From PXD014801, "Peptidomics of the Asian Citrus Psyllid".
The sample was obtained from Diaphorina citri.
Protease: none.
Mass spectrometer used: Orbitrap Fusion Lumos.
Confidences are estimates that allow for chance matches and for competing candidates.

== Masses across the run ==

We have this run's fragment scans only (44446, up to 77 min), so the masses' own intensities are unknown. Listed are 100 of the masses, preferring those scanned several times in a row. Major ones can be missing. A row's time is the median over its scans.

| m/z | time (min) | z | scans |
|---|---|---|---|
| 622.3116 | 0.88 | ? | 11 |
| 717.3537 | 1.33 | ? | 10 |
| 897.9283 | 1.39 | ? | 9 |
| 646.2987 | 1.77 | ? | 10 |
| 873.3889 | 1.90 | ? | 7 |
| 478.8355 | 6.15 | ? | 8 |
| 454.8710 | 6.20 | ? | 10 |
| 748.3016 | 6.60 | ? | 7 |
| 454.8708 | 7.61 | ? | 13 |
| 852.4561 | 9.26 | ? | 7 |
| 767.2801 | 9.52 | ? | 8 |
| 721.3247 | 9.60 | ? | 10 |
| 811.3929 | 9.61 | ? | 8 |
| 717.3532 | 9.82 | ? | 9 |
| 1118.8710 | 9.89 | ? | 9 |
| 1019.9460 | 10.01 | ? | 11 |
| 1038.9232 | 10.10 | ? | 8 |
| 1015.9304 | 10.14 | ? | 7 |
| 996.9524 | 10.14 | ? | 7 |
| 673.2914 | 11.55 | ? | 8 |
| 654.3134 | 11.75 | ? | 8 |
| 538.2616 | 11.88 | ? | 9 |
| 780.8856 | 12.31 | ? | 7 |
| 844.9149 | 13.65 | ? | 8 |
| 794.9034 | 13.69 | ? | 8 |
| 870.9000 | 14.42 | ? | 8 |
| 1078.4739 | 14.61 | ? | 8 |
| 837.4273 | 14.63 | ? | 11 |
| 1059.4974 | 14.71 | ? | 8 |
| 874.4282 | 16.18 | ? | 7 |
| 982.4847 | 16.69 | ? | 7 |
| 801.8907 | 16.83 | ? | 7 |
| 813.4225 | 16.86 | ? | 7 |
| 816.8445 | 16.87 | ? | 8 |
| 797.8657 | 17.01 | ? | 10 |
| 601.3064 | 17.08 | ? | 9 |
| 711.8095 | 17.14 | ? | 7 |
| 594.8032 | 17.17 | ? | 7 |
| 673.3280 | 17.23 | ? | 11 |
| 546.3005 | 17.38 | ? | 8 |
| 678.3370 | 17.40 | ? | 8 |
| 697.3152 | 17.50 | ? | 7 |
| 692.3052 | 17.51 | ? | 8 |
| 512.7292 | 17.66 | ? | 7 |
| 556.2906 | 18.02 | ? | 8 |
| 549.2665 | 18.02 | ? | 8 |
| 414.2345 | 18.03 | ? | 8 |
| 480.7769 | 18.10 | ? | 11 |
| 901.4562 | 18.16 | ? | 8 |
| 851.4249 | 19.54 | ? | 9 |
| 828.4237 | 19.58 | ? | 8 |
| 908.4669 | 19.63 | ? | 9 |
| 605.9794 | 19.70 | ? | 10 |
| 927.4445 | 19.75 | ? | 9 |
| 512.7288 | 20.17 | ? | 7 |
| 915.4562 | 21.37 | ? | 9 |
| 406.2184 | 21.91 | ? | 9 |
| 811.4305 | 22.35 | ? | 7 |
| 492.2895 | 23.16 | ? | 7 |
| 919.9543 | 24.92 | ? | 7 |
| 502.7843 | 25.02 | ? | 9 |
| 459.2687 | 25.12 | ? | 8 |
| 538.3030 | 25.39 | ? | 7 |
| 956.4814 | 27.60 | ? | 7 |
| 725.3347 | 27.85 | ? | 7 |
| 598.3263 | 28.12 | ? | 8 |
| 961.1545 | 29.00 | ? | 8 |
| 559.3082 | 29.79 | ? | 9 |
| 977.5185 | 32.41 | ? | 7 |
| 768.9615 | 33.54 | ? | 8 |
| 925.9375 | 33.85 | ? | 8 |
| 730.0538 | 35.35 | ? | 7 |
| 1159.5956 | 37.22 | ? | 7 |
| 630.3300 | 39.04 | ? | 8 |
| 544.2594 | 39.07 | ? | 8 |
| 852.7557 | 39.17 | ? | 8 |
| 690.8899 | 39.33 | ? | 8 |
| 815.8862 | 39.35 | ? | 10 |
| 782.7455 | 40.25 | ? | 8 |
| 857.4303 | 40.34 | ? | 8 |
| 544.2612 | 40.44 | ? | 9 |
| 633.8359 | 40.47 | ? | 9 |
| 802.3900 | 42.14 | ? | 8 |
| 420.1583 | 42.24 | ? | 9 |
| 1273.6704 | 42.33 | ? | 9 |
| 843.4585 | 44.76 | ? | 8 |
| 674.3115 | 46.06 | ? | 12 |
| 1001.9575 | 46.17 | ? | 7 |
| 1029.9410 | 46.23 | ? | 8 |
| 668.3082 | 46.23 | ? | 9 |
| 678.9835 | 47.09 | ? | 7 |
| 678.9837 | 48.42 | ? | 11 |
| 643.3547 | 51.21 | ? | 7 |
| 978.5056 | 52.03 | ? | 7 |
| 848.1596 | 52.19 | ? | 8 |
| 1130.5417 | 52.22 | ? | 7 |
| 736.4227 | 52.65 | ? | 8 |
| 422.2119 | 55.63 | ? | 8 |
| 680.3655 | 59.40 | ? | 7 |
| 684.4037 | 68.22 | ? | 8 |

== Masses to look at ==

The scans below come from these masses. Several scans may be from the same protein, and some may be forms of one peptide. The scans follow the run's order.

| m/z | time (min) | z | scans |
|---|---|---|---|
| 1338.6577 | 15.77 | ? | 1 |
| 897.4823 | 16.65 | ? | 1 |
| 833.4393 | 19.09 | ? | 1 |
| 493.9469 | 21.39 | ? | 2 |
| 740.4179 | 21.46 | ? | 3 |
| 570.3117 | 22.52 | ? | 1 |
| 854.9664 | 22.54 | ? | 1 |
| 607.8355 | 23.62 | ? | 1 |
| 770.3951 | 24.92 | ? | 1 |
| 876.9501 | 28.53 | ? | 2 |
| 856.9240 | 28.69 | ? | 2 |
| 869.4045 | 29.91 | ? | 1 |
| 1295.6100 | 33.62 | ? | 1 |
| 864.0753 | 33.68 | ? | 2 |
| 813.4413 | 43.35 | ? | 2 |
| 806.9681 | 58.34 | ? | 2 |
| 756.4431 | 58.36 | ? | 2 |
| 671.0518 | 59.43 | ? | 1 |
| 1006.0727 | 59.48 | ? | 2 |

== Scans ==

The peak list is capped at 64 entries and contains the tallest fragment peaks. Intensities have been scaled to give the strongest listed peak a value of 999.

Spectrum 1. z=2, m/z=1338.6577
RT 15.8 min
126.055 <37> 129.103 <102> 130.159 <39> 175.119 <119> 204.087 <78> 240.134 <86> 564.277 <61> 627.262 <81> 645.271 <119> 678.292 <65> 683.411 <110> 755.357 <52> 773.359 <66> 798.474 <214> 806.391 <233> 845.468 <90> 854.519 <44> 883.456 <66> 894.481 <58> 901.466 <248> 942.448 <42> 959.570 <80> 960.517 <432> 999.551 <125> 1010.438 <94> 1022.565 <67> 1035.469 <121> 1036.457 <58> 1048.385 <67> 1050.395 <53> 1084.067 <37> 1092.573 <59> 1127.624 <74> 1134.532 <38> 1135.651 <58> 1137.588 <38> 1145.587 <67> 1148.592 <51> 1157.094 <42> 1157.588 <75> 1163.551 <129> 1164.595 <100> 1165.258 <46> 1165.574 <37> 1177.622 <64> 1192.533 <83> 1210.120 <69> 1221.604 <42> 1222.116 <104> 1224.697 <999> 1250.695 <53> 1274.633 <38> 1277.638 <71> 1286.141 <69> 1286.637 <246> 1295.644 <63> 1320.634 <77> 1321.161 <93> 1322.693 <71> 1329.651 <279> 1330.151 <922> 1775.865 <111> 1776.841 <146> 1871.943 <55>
First choice: EEEKEKKPEWTKVGGDKGKEEES
Conf.: 99%
Protein: Troponin I (LOC103522353, Q0PXW0)
Fragment assignments:
y6+ 678.292
y7+ +K 806.391
y10+ +GGD 1035.469
y11+ +V 1134.532
y16+ 1775.865
b5+ 645.271
b6+ +K 773.359
b7+ +K 901.466
b19++ 1092.573
b20++ +E 1157.094
b21++ +E 1221.604
b22++ +E 1286.141
b5-H2O+ 627.262
b6-H2O+ 755.357
b7-H2O+ 883.456
b10-H2O+ 1295.644
b19-NH3++ 1084.067
b20-NH3++ 1148.592
b22-NH3++ 1277.638
prec-H2O++ 1329.651
prec-NH3++ 1330.151
b20++ isotope 1157.588
b21++ isotope 1222.116

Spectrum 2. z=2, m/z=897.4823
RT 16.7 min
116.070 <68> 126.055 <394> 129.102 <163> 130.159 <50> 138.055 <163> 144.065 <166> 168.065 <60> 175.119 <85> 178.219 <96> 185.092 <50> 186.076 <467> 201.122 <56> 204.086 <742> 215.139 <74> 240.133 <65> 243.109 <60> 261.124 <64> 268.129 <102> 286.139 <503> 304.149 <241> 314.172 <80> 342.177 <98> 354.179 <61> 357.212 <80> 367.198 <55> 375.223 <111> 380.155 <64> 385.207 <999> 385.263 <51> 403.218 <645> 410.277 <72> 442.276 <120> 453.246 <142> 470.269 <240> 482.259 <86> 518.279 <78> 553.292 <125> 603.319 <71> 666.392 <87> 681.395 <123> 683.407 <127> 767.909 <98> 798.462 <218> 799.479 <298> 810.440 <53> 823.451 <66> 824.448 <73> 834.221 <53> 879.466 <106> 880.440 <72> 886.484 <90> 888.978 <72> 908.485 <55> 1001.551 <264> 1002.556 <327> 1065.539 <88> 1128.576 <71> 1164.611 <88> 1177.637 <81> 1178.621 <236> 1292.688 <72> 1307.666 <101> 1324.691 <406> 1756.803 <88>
First choice: KQNVPVNQGGAAKQNIQ
Conf.: 90%
Protein: Uncharacterized protein LOC113471142 (LOC113471142, A0A3Q0JFR0)
Fragment assignments:
y9+ 886.484
y11+ +NQ 1128.576
y13+ +PV 1324.691
b4+ 470.269
b6+ +PV 666.392
b8+ +NQ 908.485
b12+ 1164.611
b13+ +K 1292.688
b15++ +QN 767.909
b16++ +I 824.448
y13-NH3+ 1307.666
b2-NH3+ 240.133
b3-NH3+ 354.179
b4-NH3+ 453.246
a4+ 442.276
prec-NH3++ 888.978

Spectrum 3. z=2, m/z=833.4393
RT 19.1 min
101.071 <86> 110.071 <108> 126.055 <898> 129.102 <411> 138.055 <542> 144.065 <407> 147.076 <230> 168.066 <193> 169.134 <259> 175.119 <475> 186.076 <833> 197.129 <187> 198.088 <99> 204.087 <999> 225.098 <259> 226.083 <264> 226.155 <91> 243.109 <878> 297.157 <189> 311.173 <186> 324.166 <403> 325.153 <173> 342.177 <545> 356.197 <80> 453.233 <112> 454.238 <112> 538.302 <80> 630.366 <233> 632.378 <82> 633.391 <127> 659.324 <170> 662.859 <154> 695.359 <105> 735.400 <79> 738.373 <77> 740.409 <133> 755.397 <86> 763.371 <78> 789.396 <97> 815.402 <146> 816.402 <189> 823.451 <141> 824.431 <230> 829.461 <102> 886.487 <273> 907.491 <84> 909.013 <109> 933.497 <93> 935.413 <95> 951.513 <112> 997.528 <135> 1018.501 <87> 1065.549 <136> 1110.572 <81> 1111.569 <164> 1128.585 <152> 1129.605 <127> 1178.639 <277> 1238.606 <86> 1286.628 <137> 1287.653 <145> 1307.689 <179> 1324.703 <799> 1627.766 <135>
Relative to scan 2, the neutral mass is about 128.09 Da lighter. The peaks in common include scan 2's y9+, y11+ and y13+. Moved by the same mass: scan 2's b4+ to 342.177 (b3+ here), b6+ to 538.302 (b5+ here).
First choice: QNVPVNQGGAAKQNIQ
Conf.: 90%
Protein: Uncharacterized protein LOC113471142 (LOC113471142, A0A3Q0JFR0)
Fragment assignments:
y1+ +Q 147.076
y5+ 630.366
y8+ +GAA 829.461
y9+ +G 886.487
y11+ +NQ 1128.585
y13+ +PV 1324.703
y13++ 662.859
b2+ +QN 243.109
b3+ +V 342.177
b5+ +PV 538.302
y3-H2O+ 356.197
y7-NH3+ 755.397
y10-NH3+ 997.528
y11-NH3+ 1111.569
y13-NH3+ 1307.689
b2-H2O+ 225.098
b2-NH3+ 226.083
b3-H2O+ 324.166
b3-NH3+ 325.153
b7-NH3+ 763.371
b11-H2O+ 1018.501
b14-NH3++ 695.359
a1+ 101.071
prec-H2O++ 824.431
internal NVP 311.173

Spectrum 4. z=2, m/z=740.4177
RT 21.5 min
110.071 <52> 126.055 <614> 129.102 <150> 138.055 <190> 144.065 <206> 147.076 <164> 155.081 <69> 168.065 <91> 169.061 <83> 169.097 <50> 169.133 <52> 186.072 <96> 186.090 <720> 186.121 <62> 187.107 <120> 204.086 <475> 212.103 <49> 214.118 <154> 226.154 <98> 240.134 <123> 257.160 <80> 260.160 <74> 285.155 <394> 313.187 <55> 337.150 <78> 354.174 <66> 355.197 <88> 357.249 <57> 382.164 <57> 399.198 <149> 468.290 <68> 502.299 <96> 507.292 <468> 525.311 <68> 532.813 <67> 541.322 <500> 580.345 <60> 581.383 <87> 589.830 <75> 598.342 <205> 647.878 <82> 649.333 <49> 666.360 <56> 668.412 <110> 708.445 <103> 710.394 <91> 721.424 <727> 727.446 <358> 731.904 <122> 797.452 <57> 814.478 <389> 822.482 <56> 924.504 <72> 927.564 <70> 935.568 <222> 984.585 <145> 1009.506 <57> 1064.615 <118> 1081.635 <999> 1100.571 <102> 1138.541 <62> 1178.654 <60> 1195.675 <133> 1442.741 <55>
First choice: ANVNPGISPKKNLQ
Conf.: 99%
Protein: Uncharacterized protein LOC103515010 (LOC103515010, A0A1S3DCG0)
Fragment assignments:
y1+ +Q 147.076
y2+ +L 260.160
y4+ +KN 502.299
y6+ +PK 727.446
y7+ +S 814.478
y8+ +I 927.564
y9+ +G 984.585
y10+ +P 1081.635
y10++ 541.322
y11+ +N 1195.675
y11++ 598.342
y12++ +V 647.878
b2+ +AN 186.090
b3+ +V 285.155
b4+ +N 399.198
b7+ +PGI 666.360
y7-NH3+ 797.452
y10-NH3+ 1064.615
y10-NH3++ 532.813
y11-NH3+ 1178.654
y11-NH3++ 589.830
b2-NH3+ 169.061
b7-NH3+ 649.333
a3+ 257.160
prec-NH3++ 731.904
internal PG 155.081
internal NP 212.103
internal NV 214.118
internal PK 226.154
internal SPK 313.187
internal PGIS 355.197
internal PKKN 468.290
internal PGISPK 580.345

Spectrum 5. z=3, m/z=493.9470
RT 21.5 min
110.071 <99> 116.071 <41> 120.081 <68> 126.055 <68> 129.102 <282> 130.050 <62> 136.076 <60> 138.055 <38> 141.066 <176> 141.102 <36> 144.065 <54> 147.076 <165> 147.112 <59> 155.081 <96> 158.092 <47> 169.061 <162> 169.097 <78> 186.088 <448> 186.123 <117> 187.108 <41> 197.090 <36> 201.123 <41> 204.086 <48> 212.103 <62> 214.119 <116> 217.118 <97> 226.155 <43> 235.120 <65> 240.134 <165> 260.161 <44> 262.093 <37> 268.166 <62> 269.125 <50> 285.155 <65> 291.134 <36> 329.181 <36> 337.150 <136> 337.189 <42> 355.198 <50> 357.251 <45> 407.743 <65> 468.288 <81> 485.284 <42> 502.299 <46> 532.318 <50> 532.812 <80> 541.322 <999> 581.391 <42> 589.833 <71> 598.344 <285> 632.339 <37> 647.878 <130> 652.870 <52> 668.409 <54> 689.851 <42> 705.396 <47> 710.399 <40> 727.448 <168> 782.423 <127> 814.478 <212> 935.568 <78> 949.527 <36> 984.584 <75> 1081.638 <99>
The same neutral mass as scan 4, in a different charge state and at about the same time. The peaks in common include scan 4's y4+, y6+, y7+, y9+, y10+, y10++, y11++ and y12++.
First choice: ANVNPGISPKKNLQ
Conf.: 99%
Protein: Uncharacterized protein LOC103515010 (LOC103515010, A0A1S3DCG0)
Fragment assignments:
y1+ +Q 147.076
y2+ +L 260.161
y4+ +KN 502.299
y6+ +PK 727.448
y7+ +S 814.478
y7++ 407.743
y9+ +GI 984.584
y10+ +P 1081.638
y10++ 541.322
y11++ +N 598.344
y12++ +V 647.878
b2+ +AN 186.088
b3+ +V 285.155
y1-NH3+ 130.050
y10-H2O++ 532.318
y10-NH3++ 532.812
y11-NH3++ 589.833
b2-NH3+ 169.061
a2+ 158.092
internal PG 155.081
internal NV-CO 186.123
internal IS 201.123
internal NP 212.103
internal NV 214.119
internal PK 226.155
internal PGI 268.166
internal NPG 269.125
internal PGIS 355.198

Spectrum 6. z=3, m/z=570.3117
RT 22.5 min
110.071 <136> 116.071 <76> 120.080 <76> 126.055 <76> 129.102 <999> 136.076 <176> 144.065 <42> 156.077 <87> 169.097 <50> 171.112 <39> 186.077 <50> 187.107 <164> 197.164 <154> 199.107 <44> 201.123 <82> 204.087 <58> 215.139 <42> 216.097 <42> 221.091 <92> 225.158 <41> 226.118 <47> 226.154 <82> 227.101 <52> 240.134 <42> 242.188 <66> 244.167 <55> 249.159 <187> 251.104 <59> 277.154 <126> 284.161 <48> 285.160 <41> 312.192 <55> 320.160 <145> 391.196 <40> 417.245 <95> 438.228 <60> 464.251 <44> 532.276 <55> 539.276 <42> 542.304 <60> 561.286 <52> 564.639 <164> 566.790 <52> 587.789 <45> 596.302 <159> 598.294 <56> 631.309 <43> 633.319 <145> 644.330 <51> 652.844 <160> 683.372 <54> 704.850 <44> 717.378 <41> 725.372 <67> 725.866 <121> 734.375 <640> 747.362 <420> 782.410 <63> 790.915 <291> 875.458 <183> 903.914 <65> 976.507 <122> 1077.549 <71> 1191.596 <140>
First choice: KIYINTTKNTDRIE
Conf.: 99%
Protein: Uncharacterized protein LOC103522857 (LOC103522857, A0A1S3DQC2)
Fragment assignments:
y3+ +RIE 417.245
y4+ +D 532.276
y5+ +T 633.319
y6+ +N 747.362
y7+ +K 875.458
y7++ 438.228
y8+ +T 976.507
y9+ +T 1077.549
y9++ 539.276
y10+ +N 1191.596
y10++ 596.302
y11++ +I 652.844
y12++ +Y 734.375
y13++ +I 790.915
b2+ +KI 242.188
y10-NH3++ 587.789
y11-NH3++ 644.330
y12-H2O++ 725.372
y12-NH3++ 725.866
y13-NH3++ 782.410
b2-NH3+ 225.158
prec-NH3+++ 564.639
internal NT 216.097
internal IY-CO 249.159
internal IY 277.154
internal YIN 391.196
Y immonium 136.076

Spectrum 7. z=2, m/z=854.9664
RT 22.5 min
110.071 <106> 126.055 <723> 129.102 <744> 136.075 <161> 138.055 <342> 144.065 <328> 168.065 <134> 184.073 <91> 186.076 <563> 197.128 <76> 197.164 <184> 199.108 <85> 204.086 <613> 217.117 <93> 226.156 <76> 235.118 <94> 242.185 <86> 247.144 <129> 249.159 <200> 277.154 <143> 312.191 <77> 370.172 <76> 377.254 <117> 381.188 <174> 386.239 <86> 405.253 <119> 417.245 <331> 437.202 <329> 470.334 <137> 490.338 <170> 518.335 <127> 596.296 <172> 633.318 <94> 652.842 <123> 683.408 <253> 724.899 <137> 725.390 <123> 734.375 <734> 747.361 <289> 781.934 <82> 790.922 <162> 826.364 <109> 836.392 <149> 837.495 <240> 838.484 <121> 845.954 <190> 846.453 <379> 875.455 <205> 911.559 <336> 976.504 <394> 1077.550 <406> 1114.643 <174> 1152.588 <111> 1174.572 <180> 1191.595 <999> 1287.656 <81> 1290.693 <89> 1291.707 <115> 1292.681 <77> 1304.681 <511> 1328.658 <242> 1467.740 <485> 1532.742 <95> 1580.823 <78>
The same neutral mass as scan 6, in a different charge state and at about the same time. The peaks in common include that scan's y7+, y8+, y9+, y10+, y10++, y11++, y12++ and y13++.
First choice: KIYINTTKNTDRIE
Conf.: 99%
Protein: Uncharacterized protein LOC103522857 (LOC103522857, A0A1S3DQC2)
Fragment assignments:
y3+ +RIE 417.245
y5+ +TD 633.318
y6+ +N 747.361
y7+ +K 875.455
y8+ +T 976.504
y9+ +T 1077.550
y10+ +N 1191.595
y10++ 596.296
y11+ +I 1304.681
y11++ 652.842
y12+ +Y 1467.740
y12++ 734.375
y13+ +I 1580.823
y13++ 790.922
b2+ +KI 242.185
b3+ +Y 405.253
b4+ +I 518.335
b11+ 1292.681
b12++ +R 724.899
y10-NH3+ 1174.572
y11-NH3+ 1287.656
a3+ 377.254
a4+ 490.338
prec-H2O++ 845.954
prec-NH3++ 846.453
internal IY-CO 249.159
internal IY 277.154
Y immonium 136.075

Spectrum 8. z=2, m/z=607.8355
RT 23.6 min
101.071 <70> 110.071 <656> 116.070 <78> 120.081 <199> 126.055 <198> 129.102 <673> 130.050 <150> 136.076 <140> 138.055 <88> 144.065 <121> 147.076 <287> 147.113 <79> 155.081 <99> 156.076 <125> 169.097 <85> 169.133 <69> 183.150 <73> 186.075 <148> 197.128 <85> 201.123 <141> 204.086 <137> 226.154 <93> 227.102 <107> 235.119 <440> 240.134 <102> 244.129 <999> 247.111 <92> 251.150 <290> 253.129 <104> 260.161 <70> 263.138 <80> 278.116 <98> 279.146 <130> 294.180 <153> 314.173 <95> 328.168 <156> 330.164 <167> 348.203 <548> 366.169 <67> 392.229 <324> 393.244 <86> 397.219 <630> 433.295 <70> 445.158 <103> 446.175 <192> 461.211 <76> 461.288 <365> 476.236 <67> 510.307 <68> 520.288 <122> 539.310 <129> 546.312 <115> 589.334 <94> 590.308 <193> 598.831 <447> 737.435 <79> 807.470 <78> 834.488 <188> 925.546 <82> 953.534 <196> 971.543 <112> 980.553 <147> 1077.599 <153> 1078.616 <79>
First choice: HPGNGKIGPLPQ
Conf.: 90%
Protein: Vegetative cell wall protein gp1-like (LOC103514248, A0A1S3D9P3)
Fragment assignments:
y1+ +Q 147.076
y2+ +P 244.129
y10+ 980.553
y11+ +P 1077.599
y11++ 539.310
b2+ +HP 235.119
b10+ 971.543
y1-NH3+ 130.050
y2-NH3+ 227.102
b5-NH3+ 446.175
b10-H2O+ 953.534
prec-H2O++ 598.831
Q immonium 101.071
H immonium 110.071

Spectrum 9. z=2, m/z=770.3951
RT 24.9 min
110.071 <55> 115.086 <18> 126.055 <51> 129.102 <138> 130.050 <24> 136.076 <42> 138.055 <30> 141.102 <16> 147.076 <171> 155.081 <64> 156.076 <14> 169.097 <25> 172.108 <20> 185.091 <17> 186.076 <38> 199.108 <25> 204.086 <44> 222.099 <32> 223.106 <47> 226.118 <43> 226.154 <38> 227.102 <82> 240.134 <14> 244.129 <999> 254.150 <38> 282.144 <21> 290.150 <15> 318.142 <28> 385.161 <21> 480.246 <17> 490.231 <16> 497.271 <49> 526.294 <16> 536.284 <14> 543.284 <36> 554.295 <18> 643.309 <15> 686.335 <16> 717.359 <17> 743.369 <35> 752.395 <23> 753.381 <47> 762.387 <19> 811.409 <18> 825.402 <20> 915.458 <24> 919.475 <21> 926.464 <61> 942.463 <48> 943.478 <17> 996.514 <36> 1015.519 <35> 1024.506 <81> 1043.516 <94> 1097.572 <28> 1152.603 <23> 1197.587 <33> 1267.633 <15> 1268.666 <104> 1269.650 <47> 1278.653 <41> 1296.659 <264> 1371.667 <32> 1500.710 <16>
First choice: SGKPPSPTYGAPGVPQ
Conf.: 99%
Protein: Pro-resilin-like isoform X1 (LOC103510569, A0A1S3D3B7)
Fragment assignments:
y1+ +Q 147.076
y2+ +P 244.129
y5+ +PGV 497.271
y13+ 1267.633
b6+ 554.295
b8+ +PT 752.395
b9+ +Y 915.458
b11+ +GA 1043.516
b13+ +PG 1197.587
b14+ +V 1296.659
y1-NH3+ 130.050
y2-H2O+ 226.118
y2-NH3+ 227.102
y5-NH3+ 480.246
b6-H2O+ 536.284
b14-H2O+ 1278.653
a6+ 526.294
a11+ 1015.519
a14+ 1268.666
internal AP-CO 141.102
internal PG 155.081
internal AP 169.097
internal PS 185.091
internal PT 199.108
internal KP 226.154
internal PGV 254.150
internal PPS 282.144
internal PTYGA 490.231
internal PPSPTY 643.309
Y immonium 136.076

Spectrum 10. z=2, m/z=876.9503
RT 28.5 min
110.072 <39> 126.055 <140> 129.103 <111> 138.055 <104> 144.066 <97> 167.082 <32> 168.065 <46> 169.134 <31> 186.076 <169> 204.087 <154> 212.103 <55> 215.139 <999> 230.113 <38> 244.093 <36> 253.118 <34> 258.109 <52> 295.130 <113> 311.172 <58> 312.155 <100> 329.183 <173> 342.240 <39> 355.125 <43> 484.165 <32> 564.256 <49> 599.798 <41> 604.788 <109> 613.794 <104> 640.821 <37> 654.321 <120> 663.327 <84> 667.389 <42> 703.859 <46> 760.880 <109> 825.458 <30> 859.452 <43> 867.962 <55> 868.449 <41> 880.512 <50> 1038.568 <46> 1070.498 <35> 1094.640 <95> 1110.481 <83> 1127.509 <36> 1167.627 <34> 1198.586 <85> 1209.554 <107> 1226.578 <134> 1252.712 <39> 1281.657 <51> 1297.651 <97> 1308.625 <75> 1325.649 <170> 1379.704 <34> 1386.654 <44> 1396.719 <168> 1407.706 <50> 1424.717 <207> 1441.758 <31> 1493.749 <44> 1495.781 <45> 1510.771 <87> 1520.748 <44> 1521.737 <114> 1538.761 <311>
First choice: QENESAPRSAGVVVNPV
Conf.: 99%
Protein: Prefoldin subunit 2 (LOC103506804, A0A1S3CWV2)
Fragment assignments:
y2+ +PV 215.139
y3+ +N 329.183
y11+ 1094.640
y13+ +SA 1252.712
y15+ +NE 1495.781
b2+ +QE 258.109
b10+ 1070.498
b11+ +G 1127.509
b11++ 564.256
b12+ +V 1226.578
b12++ 613.794
b13+ +V 1325.649
b13++ 663.327
b14+ +V 1424.717
b15+ +N 1538.761
y3-H2O+ 311.172
y3-NH3+ 312.155
b3-NH3+ 355.125
b4-NH3+ 484.165
b11-NH3+ 1110.481
b12-NH3+ 1209.554
b12-H2O++ 604.788
b13-NH3+ 1308.625
b13-H2O++ 654.321
b14-H2O++ 703.859
b15-H2O+ 1520.748
b15-NH3+ 1521.737
b15-H2O++ 760.880
a2+ 230.113
a12+ 1198.586
a13+ 1297.651
a14+ 1396.719
a15+ 1510.771
internal NP 212.103
internal EN 244.093

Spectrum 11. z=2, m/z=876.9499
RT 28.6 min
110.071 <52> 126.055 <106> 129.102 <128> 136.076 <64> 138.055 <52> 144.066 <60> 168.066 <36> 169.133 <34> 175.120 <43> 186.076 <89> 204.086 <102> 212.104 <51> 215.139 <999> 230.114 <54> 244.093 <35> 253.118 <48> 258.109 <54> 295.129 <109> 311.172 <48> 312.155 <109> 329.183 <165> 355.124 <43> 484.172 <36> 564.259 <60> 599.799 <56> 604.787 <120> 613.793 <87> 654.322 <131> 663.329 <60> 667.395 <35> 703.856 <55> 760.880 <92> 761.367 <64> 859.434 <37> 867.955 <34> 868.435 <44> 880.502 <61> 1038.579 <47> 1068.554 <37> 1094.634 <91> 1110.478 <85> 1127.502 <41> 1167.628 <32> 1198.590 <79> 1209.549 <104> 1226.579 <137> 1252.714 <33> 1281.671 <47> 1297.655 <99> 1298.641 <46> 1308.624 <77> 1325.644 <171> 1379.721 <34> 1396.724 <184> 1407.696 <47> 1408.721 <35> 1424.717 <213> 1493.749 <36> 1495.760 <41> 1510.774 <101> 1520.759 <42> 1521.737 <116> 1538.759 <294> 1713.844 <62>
The same precursor as scan 10 and at about the same time. Recurring here: scan 10's b13+, b13++, b14+, b15+, y2+, y3+, y11+ and y13+.
First choice: QENESAPRSAGVVVNPV
Conf.: 99%
Protein: Prefoldin subunit 2 (LOC103506804, A0A1S3CWV2)
Fragment assignments:
y2+ +PV 215.139
y3+ +N 329.183
y11+ 1094.634
y13+ +SA 1252.714
b2+ +QE 258.109
b11+ 1127.502
b11++ 564.259
b12+ +V 1226.579
b12++ 613.793
b13+ +V 1325.644
b13++ 663.329
b14+ +V 1424.717
b15+ +N 1538.759
y3-H2O+ 311.172
y3-NH3+ 312.155
b3-NH3+ 355.124
b4-NH3+ 484.172
b11-NH3+ 1110.478
b12-NH3+ 1209.549
b12-H2O++ 604.787
b13-NH3+ 1308.624
b13-H2O++ 654.322
b14-NH3+ 1407.696
b14-H2O++ 703.856
b15-H2O+ 1520.759
b15-NH3+ 1521.737
b15-H2O++ 760.880
b15-NH3++ 761.367
a2+ 230.114
a12+ 1198.590
a13+ 1297.655
a14+ 1396.724
a15+ 1510.774
prec-NH3++ 868.435
internal NP 212.104
internal EN 244.093

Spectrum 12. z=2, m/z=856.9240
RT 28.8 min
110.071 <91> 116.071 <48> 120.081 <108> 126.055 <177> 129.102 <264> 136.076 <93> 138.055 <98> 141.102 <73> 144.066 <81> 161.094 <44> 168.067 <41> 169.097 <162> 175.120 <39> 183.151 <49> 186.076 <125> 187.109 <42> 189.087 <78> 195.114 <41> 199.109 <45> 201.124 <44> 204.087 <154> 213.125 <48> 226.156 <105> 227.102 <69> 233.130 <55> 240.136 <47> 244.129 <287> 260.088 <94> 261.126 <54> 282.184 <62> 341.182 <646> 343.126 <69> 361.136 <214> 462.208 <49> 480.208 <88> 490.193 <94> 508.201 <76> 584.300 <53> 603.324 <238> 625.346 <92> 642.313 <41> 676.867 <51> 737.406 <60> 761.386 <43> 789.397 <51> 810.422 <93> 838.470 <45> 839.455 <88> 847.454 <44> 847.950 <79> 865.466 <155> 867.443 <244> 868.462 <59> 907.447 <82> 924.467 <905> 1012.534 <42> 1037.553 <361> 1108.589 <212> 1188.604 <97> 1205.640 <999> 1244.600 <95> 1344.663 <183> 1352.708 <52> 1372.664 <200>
First choice: TSGDFPALGGGQRQPPQ
Conf.: 99%
Protein: Glutenin, high molecular weight subunit PW212 (LOC108253505, A0A1S4ELP8)
Fragment assignments:
y2+ +PQ 244.129
y3+ +P 341.182
y5+ +RQ 625.346
y7+ +GQ 810.422
y8+ +G 867.443
y9+ +G 924.467
y10+ +L 1037.553
y11+ +A 1108.589
y12+ +P 1205.640
y12++ 603.324
y13+ +F 1352.708
b2+ +TS 189.087
b4+ +GD 361.136
b5+ +F 508.201
b13+ 1244.600
b14+ +Q 1372.664
y2-NH3+ 227.102
y9-NH3+ 907.447
y12-NH3+ 1188.604
b4-H2O+ 343.126
b5-H2O+ 490.193
a2+ 161.094
a5+ 480.208
a14+ 1344.663
internal PA-CO 141.102
internal PA 169.097
internal PP 195.114
internal SGD 260.088
internal PAL 282.184
F immonium 120.081

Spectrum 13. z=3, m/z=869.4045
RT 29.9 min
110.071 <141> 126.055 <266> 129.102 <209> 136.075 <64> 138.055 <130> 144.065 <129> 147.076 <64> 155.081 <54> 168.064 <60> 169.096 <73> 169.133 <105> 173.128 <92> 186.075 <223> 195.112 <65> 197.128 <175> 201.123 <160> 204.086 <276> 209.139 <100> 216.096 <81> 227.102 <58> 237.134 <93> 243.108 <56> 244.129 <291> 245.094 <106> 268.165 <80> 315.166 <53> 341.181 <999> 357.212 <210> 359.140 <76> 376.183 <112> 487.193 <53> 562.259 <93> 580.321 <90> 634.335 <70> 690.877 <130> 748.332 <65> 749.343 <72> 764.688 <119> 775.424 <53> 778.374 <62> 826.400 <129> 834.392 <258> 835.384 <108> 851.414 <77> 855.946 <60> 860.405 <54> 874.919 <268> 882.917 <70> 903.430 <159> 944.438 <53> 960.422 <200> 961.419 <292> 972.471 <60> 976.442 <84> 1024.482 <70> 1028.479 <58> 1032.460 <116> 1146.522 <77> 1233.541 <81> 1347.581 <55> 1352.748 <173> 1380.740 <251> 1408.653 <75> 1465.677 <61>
First choice: SLNPM[Oxidation]NQGPPPIGQMGHPMQHPPQ
Conf.: 90%
Protein: Hepatocyte growth factor-regulated tyrosine kinase substrate (LOC103509025, A0A3Q0ISM2)
Fragment assignments:
y1+ +Q 147.076
y2+ +P 244.129
y3+ +P 341.181
y7+ 834.392
y9+ +GH 1028.479
y15++ 826.400
y16++ +P 874.919
y17++ +G 903.430
y19++ +NQ 1024.482
y21++ +PM[Oxidation] 1146.522
y21+++ 764.688
b2+ +SL 201.123
b3+ +N 315.166
y2-NH3+ 227.102
a2+ 173.128
internal PIG 268.165
internal NPM[Oxidation] 359.140
internal PM[Oxidation]NQ 487.193
H immonium 110.071

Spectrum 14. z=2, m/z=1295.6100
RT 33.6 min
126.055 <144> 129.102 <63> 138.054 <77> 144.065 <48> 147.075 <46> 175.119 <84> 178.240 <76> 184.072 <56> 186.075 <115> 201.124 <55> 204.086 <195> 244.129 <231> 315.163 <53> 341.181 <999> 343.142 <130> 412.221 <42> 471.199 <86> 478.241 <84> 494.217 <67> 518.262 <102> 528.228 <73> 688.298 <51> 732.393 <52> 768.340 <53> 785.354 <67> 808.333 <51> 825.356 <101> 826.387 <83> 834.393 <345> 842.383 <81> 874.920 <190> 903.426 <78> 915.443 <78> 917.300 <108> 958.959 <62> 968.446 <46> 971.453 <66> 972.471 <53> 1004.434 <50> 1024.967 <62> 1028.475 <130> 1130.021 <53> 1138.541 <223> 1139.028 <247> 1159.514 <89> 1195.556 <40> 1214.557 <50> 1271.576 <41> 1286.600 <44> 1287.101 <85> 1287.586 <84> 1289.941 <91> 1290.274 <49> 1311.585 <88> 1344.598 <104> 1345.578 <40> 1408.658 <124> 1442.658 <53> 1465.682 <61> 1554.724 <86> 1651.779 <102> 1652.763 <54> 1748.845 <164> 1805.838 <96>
Compared with scan 13, this peptide measures about 15.99 Da lighter. Recurring here: that scan's y1+, y2+, y3+, y7+, y9+, y15++, y16++ and y17++. Shifted by that mass, divided by the ion's charge: that scan's y21++ to 1138.541.
First choice: SLNPMNQGPPPIGQMGHPMQHPPQ
Conf.: 99%
Protein: Hepatocyte growth factor-regulated tyrosine kinase substrate (LOC103509025, A0A3Q0ISM2)
Fragment assignments:
y1+ +Q 147.075
y2+ +P 244.129
y3+ +P 341.181
y4+ +H 478.241
y7+ +PMQ 834.393
y8+ +H 971.453
y9+ +G 1028.475
y10+ +M 1159.514
y11+ +Q 1287.586
y12+ +G 1344.598
y14+ +PI 1554.724
y15+ +P 1651.779
y15++ 826.387
y16+ +P 1748.845
y16++ 874.920
y17+ +G 1805.838
y17++ 903.426
y21++ 1138.541
y22++ +N 1195.556
b2+ +SL 201.124
b3+ +N 315.163
b4+ +P 412.221
b7+ +MNQ 785.354
b8+ +G 842.383
y18-NH3++ 958.959
y21-NH3++ 1130.021
b7-NH3+ 768.340
b8-NH3+ 825.356
prec-H2O++ 1286.600
prec-NH3++ 1287.101
internal NPM 343.142
internal PMNQ 471.199
internal HPMQ 494.217

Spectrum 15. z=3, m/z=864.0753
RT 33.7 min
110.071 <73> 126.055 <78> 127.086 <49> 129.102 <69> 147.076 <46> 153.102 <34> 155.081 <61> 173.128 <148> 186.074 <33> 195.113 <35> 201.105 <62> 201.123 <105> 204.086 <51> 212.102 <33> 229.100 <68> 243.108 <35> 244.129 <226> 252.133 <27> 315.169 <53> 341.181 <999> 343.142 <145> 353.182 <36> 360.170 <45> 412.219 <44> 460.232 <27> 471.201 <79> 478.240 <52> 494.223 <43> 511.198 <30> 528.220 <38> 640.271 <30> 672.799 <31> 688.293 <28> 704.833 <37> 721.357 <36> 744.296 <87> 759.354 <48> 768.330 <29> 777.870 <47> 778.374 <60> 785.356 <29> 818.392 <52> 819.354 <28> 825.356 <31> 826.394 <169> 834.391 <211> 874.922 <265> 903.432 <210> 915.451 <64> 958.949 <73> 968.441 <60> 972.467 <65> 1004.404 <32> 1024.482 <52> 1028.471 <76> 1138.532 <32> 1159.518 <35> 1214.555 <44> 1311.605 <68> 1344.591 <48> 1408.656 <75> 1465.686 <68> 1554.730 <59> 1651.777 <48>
The same neutral mass as scan 14, in a different charge state and at about the same time. Recurring here: scan 14's y10+, y12+, y14+, y15+, y15++, y16++, y17++ and y21++.
First choice: SLNPMNQGPPPIGQMGHPMQHPPQ
Conf.: 99%
Protein: Hepatocyte growth factor-regulated tyrosine kinase substrate (LOC103509025, A0A3Q0ISM2)
Fragment assignments:
y1+ +Q 147.076
y2+ +P 244.129
y3+ +P 341.181
y4+ +H 478.240
y7+ +PMQ 834.391
y9+ +GH 1028.471
y10+ +M 1159.518
y12+ +GQ 1344.591
y12++ 672.799
y14+ +PI 1554.730
y14++ 777.870
y15+ +P 1651.777
y15++ 826.394
y16++ +P 874.922
y17++ +G 903.432
y19++ +NQ 1024.482
y21++ +PM 1138.532
y21+++ 759.354
b2+ +SL 201.123
b3+ +N 315.169
b4+ +P 412.219
b7+ +MNQ 785.356
y4-H2O+ 460.232
y18-NH3++ 958.949
b6-NH3+ 640.271
b7-NH3+ 768.330
b8-NH3+ 825.356
a2+ 173.128
internal GP-CO 127.086
internal GP 155.081
internal PP 195.113
internal PM-CO 201.105
internal NP 212.102
internal PM 229.100
internal NQ 243.108
internal GPP 252.133
internal NPM 343.142
internal PMNQ 471.201
internal PMNQG 528.220
H immonium 110.071
y14++ isotope 778.374

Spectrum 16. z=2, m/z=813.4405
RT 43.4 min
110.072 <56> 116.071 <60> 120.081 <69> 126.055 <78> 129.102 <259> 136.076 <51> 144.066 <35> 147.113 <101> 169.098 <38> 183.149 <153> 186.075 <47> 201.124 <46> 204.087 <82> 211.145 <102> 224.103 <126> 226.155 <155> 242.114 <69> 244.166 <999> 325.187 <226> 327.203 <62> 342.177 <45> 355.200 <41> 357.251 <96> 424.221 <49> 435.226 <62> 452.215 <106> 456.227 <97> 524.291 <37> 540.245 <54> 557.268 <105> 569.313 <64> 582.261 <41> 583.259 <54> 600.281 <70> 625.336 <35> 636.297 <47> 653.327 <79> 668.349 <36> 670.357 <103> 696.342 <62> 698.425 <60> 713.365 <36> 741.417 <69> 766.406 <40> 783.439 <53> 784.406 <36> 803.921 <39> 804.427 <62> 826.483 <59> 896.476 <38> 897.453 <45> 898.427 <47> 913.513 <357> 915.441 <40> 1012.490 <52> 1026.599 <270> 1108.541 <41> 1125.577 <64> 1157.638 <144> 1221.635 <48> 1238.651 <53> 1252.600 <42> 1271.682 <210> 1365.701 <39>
First choice: GSPLNMLSQNNLIPK
Conf.: 99%
Protein: Uncharacterized protein LOC103515010 (LOC103515010, A0A1S3DCG0)
Fragment assignments:
y1+ +K 147.113
y2+ +P 244.166
y3+ +I 357.251
y6+ +NNL 698.425
y7+ +Q 826.483
y8+ +S 913.513
y9+ +L 1026.599
y10+ +M 1157.638
y11+ +N 1271.682
y13++ +PL 741.417
b3+ +GSP 242.114
b4+ +L 355.200
b6+ +NM 600.281
b7+ +L 713.365
y1-H2O+ 129.102
y2-H2O+ 226.155
y8-NH3+ 896.476
b3-H2O+ 224.103
b5-NH3+ 452.215
b6-NH3+ 583.259
b7-NH3+ 696.342
b12-NH3+ 1252.600
b13-NH3+ 1365.701
a4+ 327.203
prec-H2O++ 804.427
internal PL-CO 183.149
internal LS 201.124
internal PL 211.145
internal PLN 325.187
internal NNL 342.177
internal PLNM 456.227
internal PLNML 569.313

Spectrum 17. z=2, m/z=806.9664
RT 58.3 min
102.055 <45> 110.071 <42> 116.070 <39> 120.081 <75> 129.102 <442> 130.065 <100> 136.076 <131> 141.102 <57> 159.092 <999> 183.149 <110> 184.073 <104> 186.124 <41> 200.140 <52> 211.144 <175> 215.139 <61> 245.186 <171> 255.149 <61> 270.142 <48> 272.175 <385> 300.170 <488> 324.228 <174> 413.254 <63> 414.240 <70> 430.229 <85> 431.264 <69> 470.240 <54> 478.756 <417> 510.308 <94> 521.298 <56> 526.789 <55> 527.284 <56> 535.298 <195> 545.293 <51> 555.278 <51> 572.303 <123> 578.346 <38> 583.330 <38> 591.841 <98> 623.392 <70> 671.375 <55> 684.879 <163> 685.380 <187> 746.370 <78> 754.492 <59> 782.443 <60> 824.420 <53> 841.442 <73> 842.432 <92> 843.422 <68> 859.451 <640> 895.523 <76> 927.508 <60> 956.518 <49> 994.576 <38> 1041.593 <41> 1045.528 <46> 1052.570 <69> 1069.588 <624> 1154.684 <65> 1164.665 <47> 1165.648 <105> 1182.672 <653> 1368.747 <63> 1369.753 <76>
First choice: TSVKESNLPIIWLL
Conf.: 99%
Protein: Adenylate kinase isoenzyme 1-like (LOC103505531, A0A3Q0IKF1)
Fragment assignments:
y2+ +LL 245.186
y3+ +W 431.264
y6+ +PII 754.492
b5+ 545.293
b7+ +SN 746.370
b8+ +L 859.451
b8++ 430.229
b9++ +P 478.756
b10+ +I 1069.588
b10++ 535.298
b11+ +I 1182.672
b11++ 591.841
b12+ +W 1368.747
b12++ 684.879
y3-H2O+ 413.254
b3-H2O+ 270.142
b5-H2O+ 527.284
b8-H2O+ 841.442
b8-NH3+ 842.432
b9-NH3++ 470.240
b10-NH3+ 1052.570
b10-NH3++ 526.789
b11-H2O+ 1164.665
b11-NH3+ 1165.648
b11-NH3++ 583.330
a10+ 1041.593
a11+ 1154.684
internal LP-CO 183.149
internal LP 211.144
internal IW-CO 272.175
internal IW 300.170
internal LPI 324.228
internal PIIW 510.308
internal PIIWL 623.392
E immonium 102.055
W immonium 159.092
b12++ isotope 685.380
b12+ isotope 1369.753

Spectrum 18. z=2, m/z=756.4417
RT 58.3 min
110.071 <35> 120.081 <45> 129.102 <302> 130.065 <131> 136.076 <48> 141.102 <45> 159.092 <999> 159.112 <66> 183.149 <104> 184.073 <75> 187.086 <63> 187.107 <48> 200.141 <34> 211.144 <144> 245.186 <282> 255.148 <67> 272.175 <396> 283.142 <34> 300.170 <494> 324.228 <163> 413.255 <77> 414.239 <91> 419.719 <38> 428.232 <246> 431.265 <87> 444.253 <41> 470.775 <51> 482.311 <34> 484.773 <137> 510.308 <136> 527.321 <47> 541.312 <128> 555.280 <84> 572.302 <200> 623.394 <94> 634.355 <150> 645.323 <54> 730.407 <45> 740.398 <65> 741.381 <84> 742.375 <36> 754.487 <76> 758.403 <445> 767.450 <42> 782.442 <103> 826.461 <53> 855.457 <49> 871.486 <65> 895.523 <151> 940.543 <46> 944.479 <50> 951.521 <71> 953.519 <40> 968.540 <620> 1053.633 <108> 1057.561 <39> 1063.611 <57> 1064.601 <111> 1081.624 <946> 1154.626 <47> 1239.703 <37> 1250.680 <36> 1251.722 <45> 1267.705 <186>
Against scan 17, the neutral mass is about 101.05 Da lighter. The peaks in common include scan 17's y2+, y3+ and y6+. Moved by the same mass, divided by the ion's charge: that scan's b7+ to 645.323 (b6+ here), b8+ to 758.403 (b7+ here), b9++ to 428.232 (b8++ here), b10+ to 968.540 (b9+ here), b10++ to 484.773 (b9++ here).
First choice: SVKESNLPIIWLL
Conf.: 99%
Protein: Adenylate kinase isoenzyme 1-like (LOC103505531, A0A3Q0IKF1)
Fragment assignments:
y2+ +LL 245.186
y3+ +W 431.265
y6+ +PII 754.487
b2+ +SV 187.107
b6+ 645.323
b7+ +L 758.403
b8+ +P 855.457
b8++ 428.232
b9+ +I 968.540
b9++ 484.773
b10+ +I 1081.624
b10++ 541.312
b11+ +W 1267.705
b11++ 634.355
y3-H2O+ 413.255
b7-H2O+ 740.398
b7-NH3+ 741.381
b8-NH3++ 419.719
b9-NH3+ 951.521
b10-H2O+ 1063.611
b10-NH3+ 1064.601
b11-NH3+ 1250.680
a2+ 159.112
a7+ 730.407
a9+ 940.543
a10+ 1053.633
a11+ 1239.703
internal LP-CO 183.149
internal LP 211.144
internal IW-CO 272.175
internal IW 300.170
internal LPI 324.228
internal PIIW 510.308
internal PIIWL 623.394
W immonium 159.092

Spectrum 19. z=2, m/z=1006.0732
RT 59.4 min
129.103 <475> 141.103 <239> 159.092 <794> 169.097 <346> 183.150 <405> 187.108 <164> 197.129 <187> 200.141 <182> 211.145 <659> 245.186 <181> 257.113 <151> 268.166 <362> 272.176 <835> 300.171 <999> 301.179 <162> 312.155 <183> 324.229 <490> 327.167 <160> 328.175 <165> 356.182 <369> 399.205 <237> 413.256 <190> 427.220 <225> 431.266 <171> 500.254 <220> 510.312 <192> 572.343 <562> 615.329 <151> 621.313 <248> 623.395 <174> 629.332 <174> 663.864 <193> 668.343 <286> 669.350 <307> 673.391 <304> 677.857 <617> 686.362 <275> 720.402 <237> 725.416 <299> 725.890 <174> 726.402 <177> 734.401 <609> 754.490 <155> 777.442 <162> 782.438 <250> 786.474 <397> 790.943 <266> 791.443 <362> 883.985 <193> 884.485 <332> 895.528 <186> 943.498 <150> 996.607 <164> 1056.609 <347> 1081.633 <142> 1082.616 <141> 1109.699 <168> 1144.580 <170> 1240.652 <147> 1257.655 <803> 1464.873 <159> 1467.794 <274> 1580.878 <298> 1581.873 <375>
Compared with scan 17, the neutral mass is about 398.21 Da heavier. Shared peaks include that scan's y2+, y3+ and y6+. Moved by the same mass, divided by the ion's charge: scan 17's b5+ to 943.498 (b9+ here), b7+ to 1144.580 (b11+ here), b8+ to 1257.655 (b12+ here), b8++ to 629.332 (b12++ here), b9++ to 677.857 (b13++ here).
First choice: APVMTSVKESNLPIIWLL
Conf.: 99%
Protein: Adenylate kinase isoenzyme 1-like (LOC103505531, A0A3Q0IKF1)
Fragment assignments:
y2+ +LL 245.186
y3+ +W 431.266
y6+ +PII 754.490
b2+ +AP 169.097
b3+ +V 268.166
b4+ +M 399.205
b5+ +T 500.254
b7+ +SV 686.362
b9+ +KE 943.498
b11+ +SN 1144.580
b12+ +L 1257.655
b12++ 629.332
b13++ +P 677.857
b14+ +I 1467.794
b14++ 734.401
b15+ +I 1580.878
b15++ 790.943
b16++ +W 883.985
y3-H2O+ 413.256
b7-H2O+ 668.343
b13-NH3++ 669.350
b14-NH3++ 725.890
b15-NH3++ 782.438
a2+ 141.103
internal LPI 324.229
internal PIIW 510.312
internal PIIWL 623.395
W immonium 159.092
b15++ isotope 791.443
b16++ isotope 884.485
b15+ isotope 1581.873

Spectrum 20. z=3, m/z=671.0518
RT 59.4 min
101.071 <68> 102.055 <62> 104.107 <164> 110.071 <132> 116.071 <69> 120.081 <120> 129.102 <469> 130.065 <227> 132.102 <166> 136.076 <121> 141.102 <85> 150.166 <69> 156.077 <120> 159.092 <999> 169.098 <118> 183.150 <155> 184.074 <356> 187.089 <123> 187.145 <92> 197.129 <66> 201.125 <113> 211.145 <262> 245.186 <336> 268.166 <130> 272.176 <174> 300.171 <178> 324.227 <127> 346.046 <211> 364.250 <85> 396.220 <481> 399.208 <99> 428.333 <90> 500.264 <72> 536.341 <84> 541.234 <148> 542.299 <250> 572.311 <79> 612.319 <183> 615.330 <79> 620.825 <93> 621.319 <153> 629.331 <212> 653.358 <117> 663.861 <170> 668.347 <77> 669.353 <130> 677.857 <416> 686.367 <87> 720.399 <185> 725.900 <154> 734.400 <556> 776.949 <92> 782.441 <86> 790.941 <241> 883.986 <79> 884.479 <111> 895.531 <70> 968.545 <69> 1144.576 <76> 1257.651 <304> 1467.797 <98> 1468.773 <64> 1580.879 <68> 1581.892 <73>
Same neutral mass as scan 19, in a different charge state and at about the same time. Shared peaks include that scan's b12++, b13++, b14+, b14++, b15+, b15++, b16++ and y2+.
First choice: APVMTSVKESNLPIIWLL
Conf.: 99%
Protein: Adenylate kinase isoenzyme 1-like (LOC103505531, A0A3Q0IKF1)
Fragment assignments:
y1+ +L 132.102
y2+ +L 245.186
b2+ +AP 169.098
b3+ +V 268.166
b4+ +M 399.208
b11+ 1144.576
b12+ +L 1257.651
b12++ 629.331
b13++ +P 677.857
b14+ +I 1467.797
b14++ 734.400
b15+ +I 1580.879
b15++ 790.941
b16++ +W 883.986
b7-H2O+ 668.347
b12-NH3++ 620.825
b13-NH3++ 669.353
a2+ 141.102
internal LP-CO 183.150
internal PV 197.129
internal LP 211.145
internal IW-CO 272.176
internal IW 300.171
internal LPI 324.227
E immonium 102.055
W immonium 159.092
b15+ isotope 1581.892

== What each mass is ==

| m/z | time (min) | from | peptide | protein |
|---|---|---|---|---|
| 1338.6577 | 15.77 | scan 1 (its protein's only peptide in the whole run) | EEEKEKKPEWTKVGGDKGKEEES | Troponin I (Q0PXW0) (rests on one peptide) |
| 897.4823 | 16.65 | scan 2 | KQNVPVNQGGAAKQNIQ | Uncharacterized protein LOC113471142 (A0A3Q0JFR0) |
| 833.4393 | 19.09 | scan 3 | QNVPVNQGGAAKQNIQ | Uncharacterized protein LOC113471142 (A0A3Q0JFR0) |
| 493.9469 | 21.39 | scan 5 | ANVNPGISPKKNLQ | Uncharacterized protein LOC103515010 (A0A1S3DCG0) |
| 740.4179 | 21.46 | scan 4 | ANVNPGISPKKNLQ | Uncharacterized protein LOC103515010 (A0A1S3DCG0) |
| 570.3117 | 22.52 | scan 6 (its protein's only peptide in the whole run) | KIYINTTKNTDRIE | Uncharacterized protein LOC103522857 (A0A1S3DQC2) (rests on one peptide) |
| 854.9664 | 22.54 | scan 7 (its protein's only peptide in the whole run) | KIYINTTKNTDRIE | Uncharacterized protein LOC103522857 (A0A1S3DQC2) (rests on one peptide) |
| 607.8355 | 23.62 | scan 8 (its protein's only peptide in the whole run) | HPGNGKIGPLPQ | Vegetative cell wall protein gp1-like (A0A1S3D9P3) (rests on one peptide) |
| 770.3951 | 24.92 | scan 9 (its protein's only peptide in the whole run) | SGKPPSPTYGAPGVPQ | Pro-resilin-like isoform X1 (A0A1S3D3B7) (rests on one peptide) |
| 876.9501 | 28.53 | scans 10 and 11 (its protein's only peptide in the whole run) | QENESAPRSAGVVVNPV | Prefoldin subunit 2 (A0A1S3CWV2) (rests on one peptide) |
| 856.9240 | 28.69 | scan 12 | TSGDFPALGGGQRQPPQ | Glutenin, high molecular weight subunit PW212 (A0A1S4ELP8) |
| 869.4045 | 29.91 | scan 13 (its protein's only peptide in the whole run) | SLNPM[Oxidation]NQGPPPIGQMGHPMQHPPQ | Hepatocyte growth factor-regulated tyrosine kinase substrate (A0A3Q0ISM2) (rests on one peptide) |
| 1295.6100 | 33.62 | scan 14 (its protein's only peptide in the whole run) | SLNPMNQGPPPIGQMGHPMQHPPQ | Hepatocyte growth factor-regulated tyrosine kinase substrate (A0A3Q0ISM2) (rests on one peptide) |
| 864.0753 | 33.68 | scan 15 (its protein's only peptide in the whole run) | SLNPMNQGPPPIGQMGHPMQHPPQ | Hepatocyte growth factor-regulated tyrosine kinase substrate (A0A3Q0ISM2) (rests on one peptide) |
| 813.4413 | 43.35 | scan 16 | GSPLNMLSQNNLIPK | Uncharacterized protein LOC103515010 (A0A1S3DCG0) |
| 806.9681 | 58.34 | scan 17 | TSVKESNLPIIWLL | Adenylate kinase isoenzyme 1-like (A0A3Q0IKF1) |
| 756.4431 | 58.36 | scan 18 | SVKESNLPIIWLL | Adenylate kinase isoenzyme 1-like (A0A3Q0IKF1) |
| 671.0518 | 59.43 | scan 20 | APVMTSVKESNLPIIWLL | Adenylate kinase isoenzyme 1-like (A0A3Q0IKF1) |
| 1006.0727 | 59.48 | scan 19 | APVMTSVKESNLPIIWLL | Adenylate kinase isoenzyme 1-like (A0A3Q0IKF1) |

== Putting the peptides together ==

- Scans 2 and 3: 2 peptides of Uncharacterized protein LOC113471142 (LOC113471142, A0A3Q0JFR0). These scans cover residues 52-68 of its 140 residues.
- Scans 4, 5 and 16: 2 peptides of Uncharacterized protein LOC103515010 (LOC103515010, A0A1S3DCG0). These scans cover residues 28-56 of its 185 residues.
- Scans 17, 18, 19 and 20: 3 peptides of Adenylate kinase isoenzyme 1-like (LOC103505531, A0A3Q0IKF1). These scans cover residues 40-57 of its 158 residues.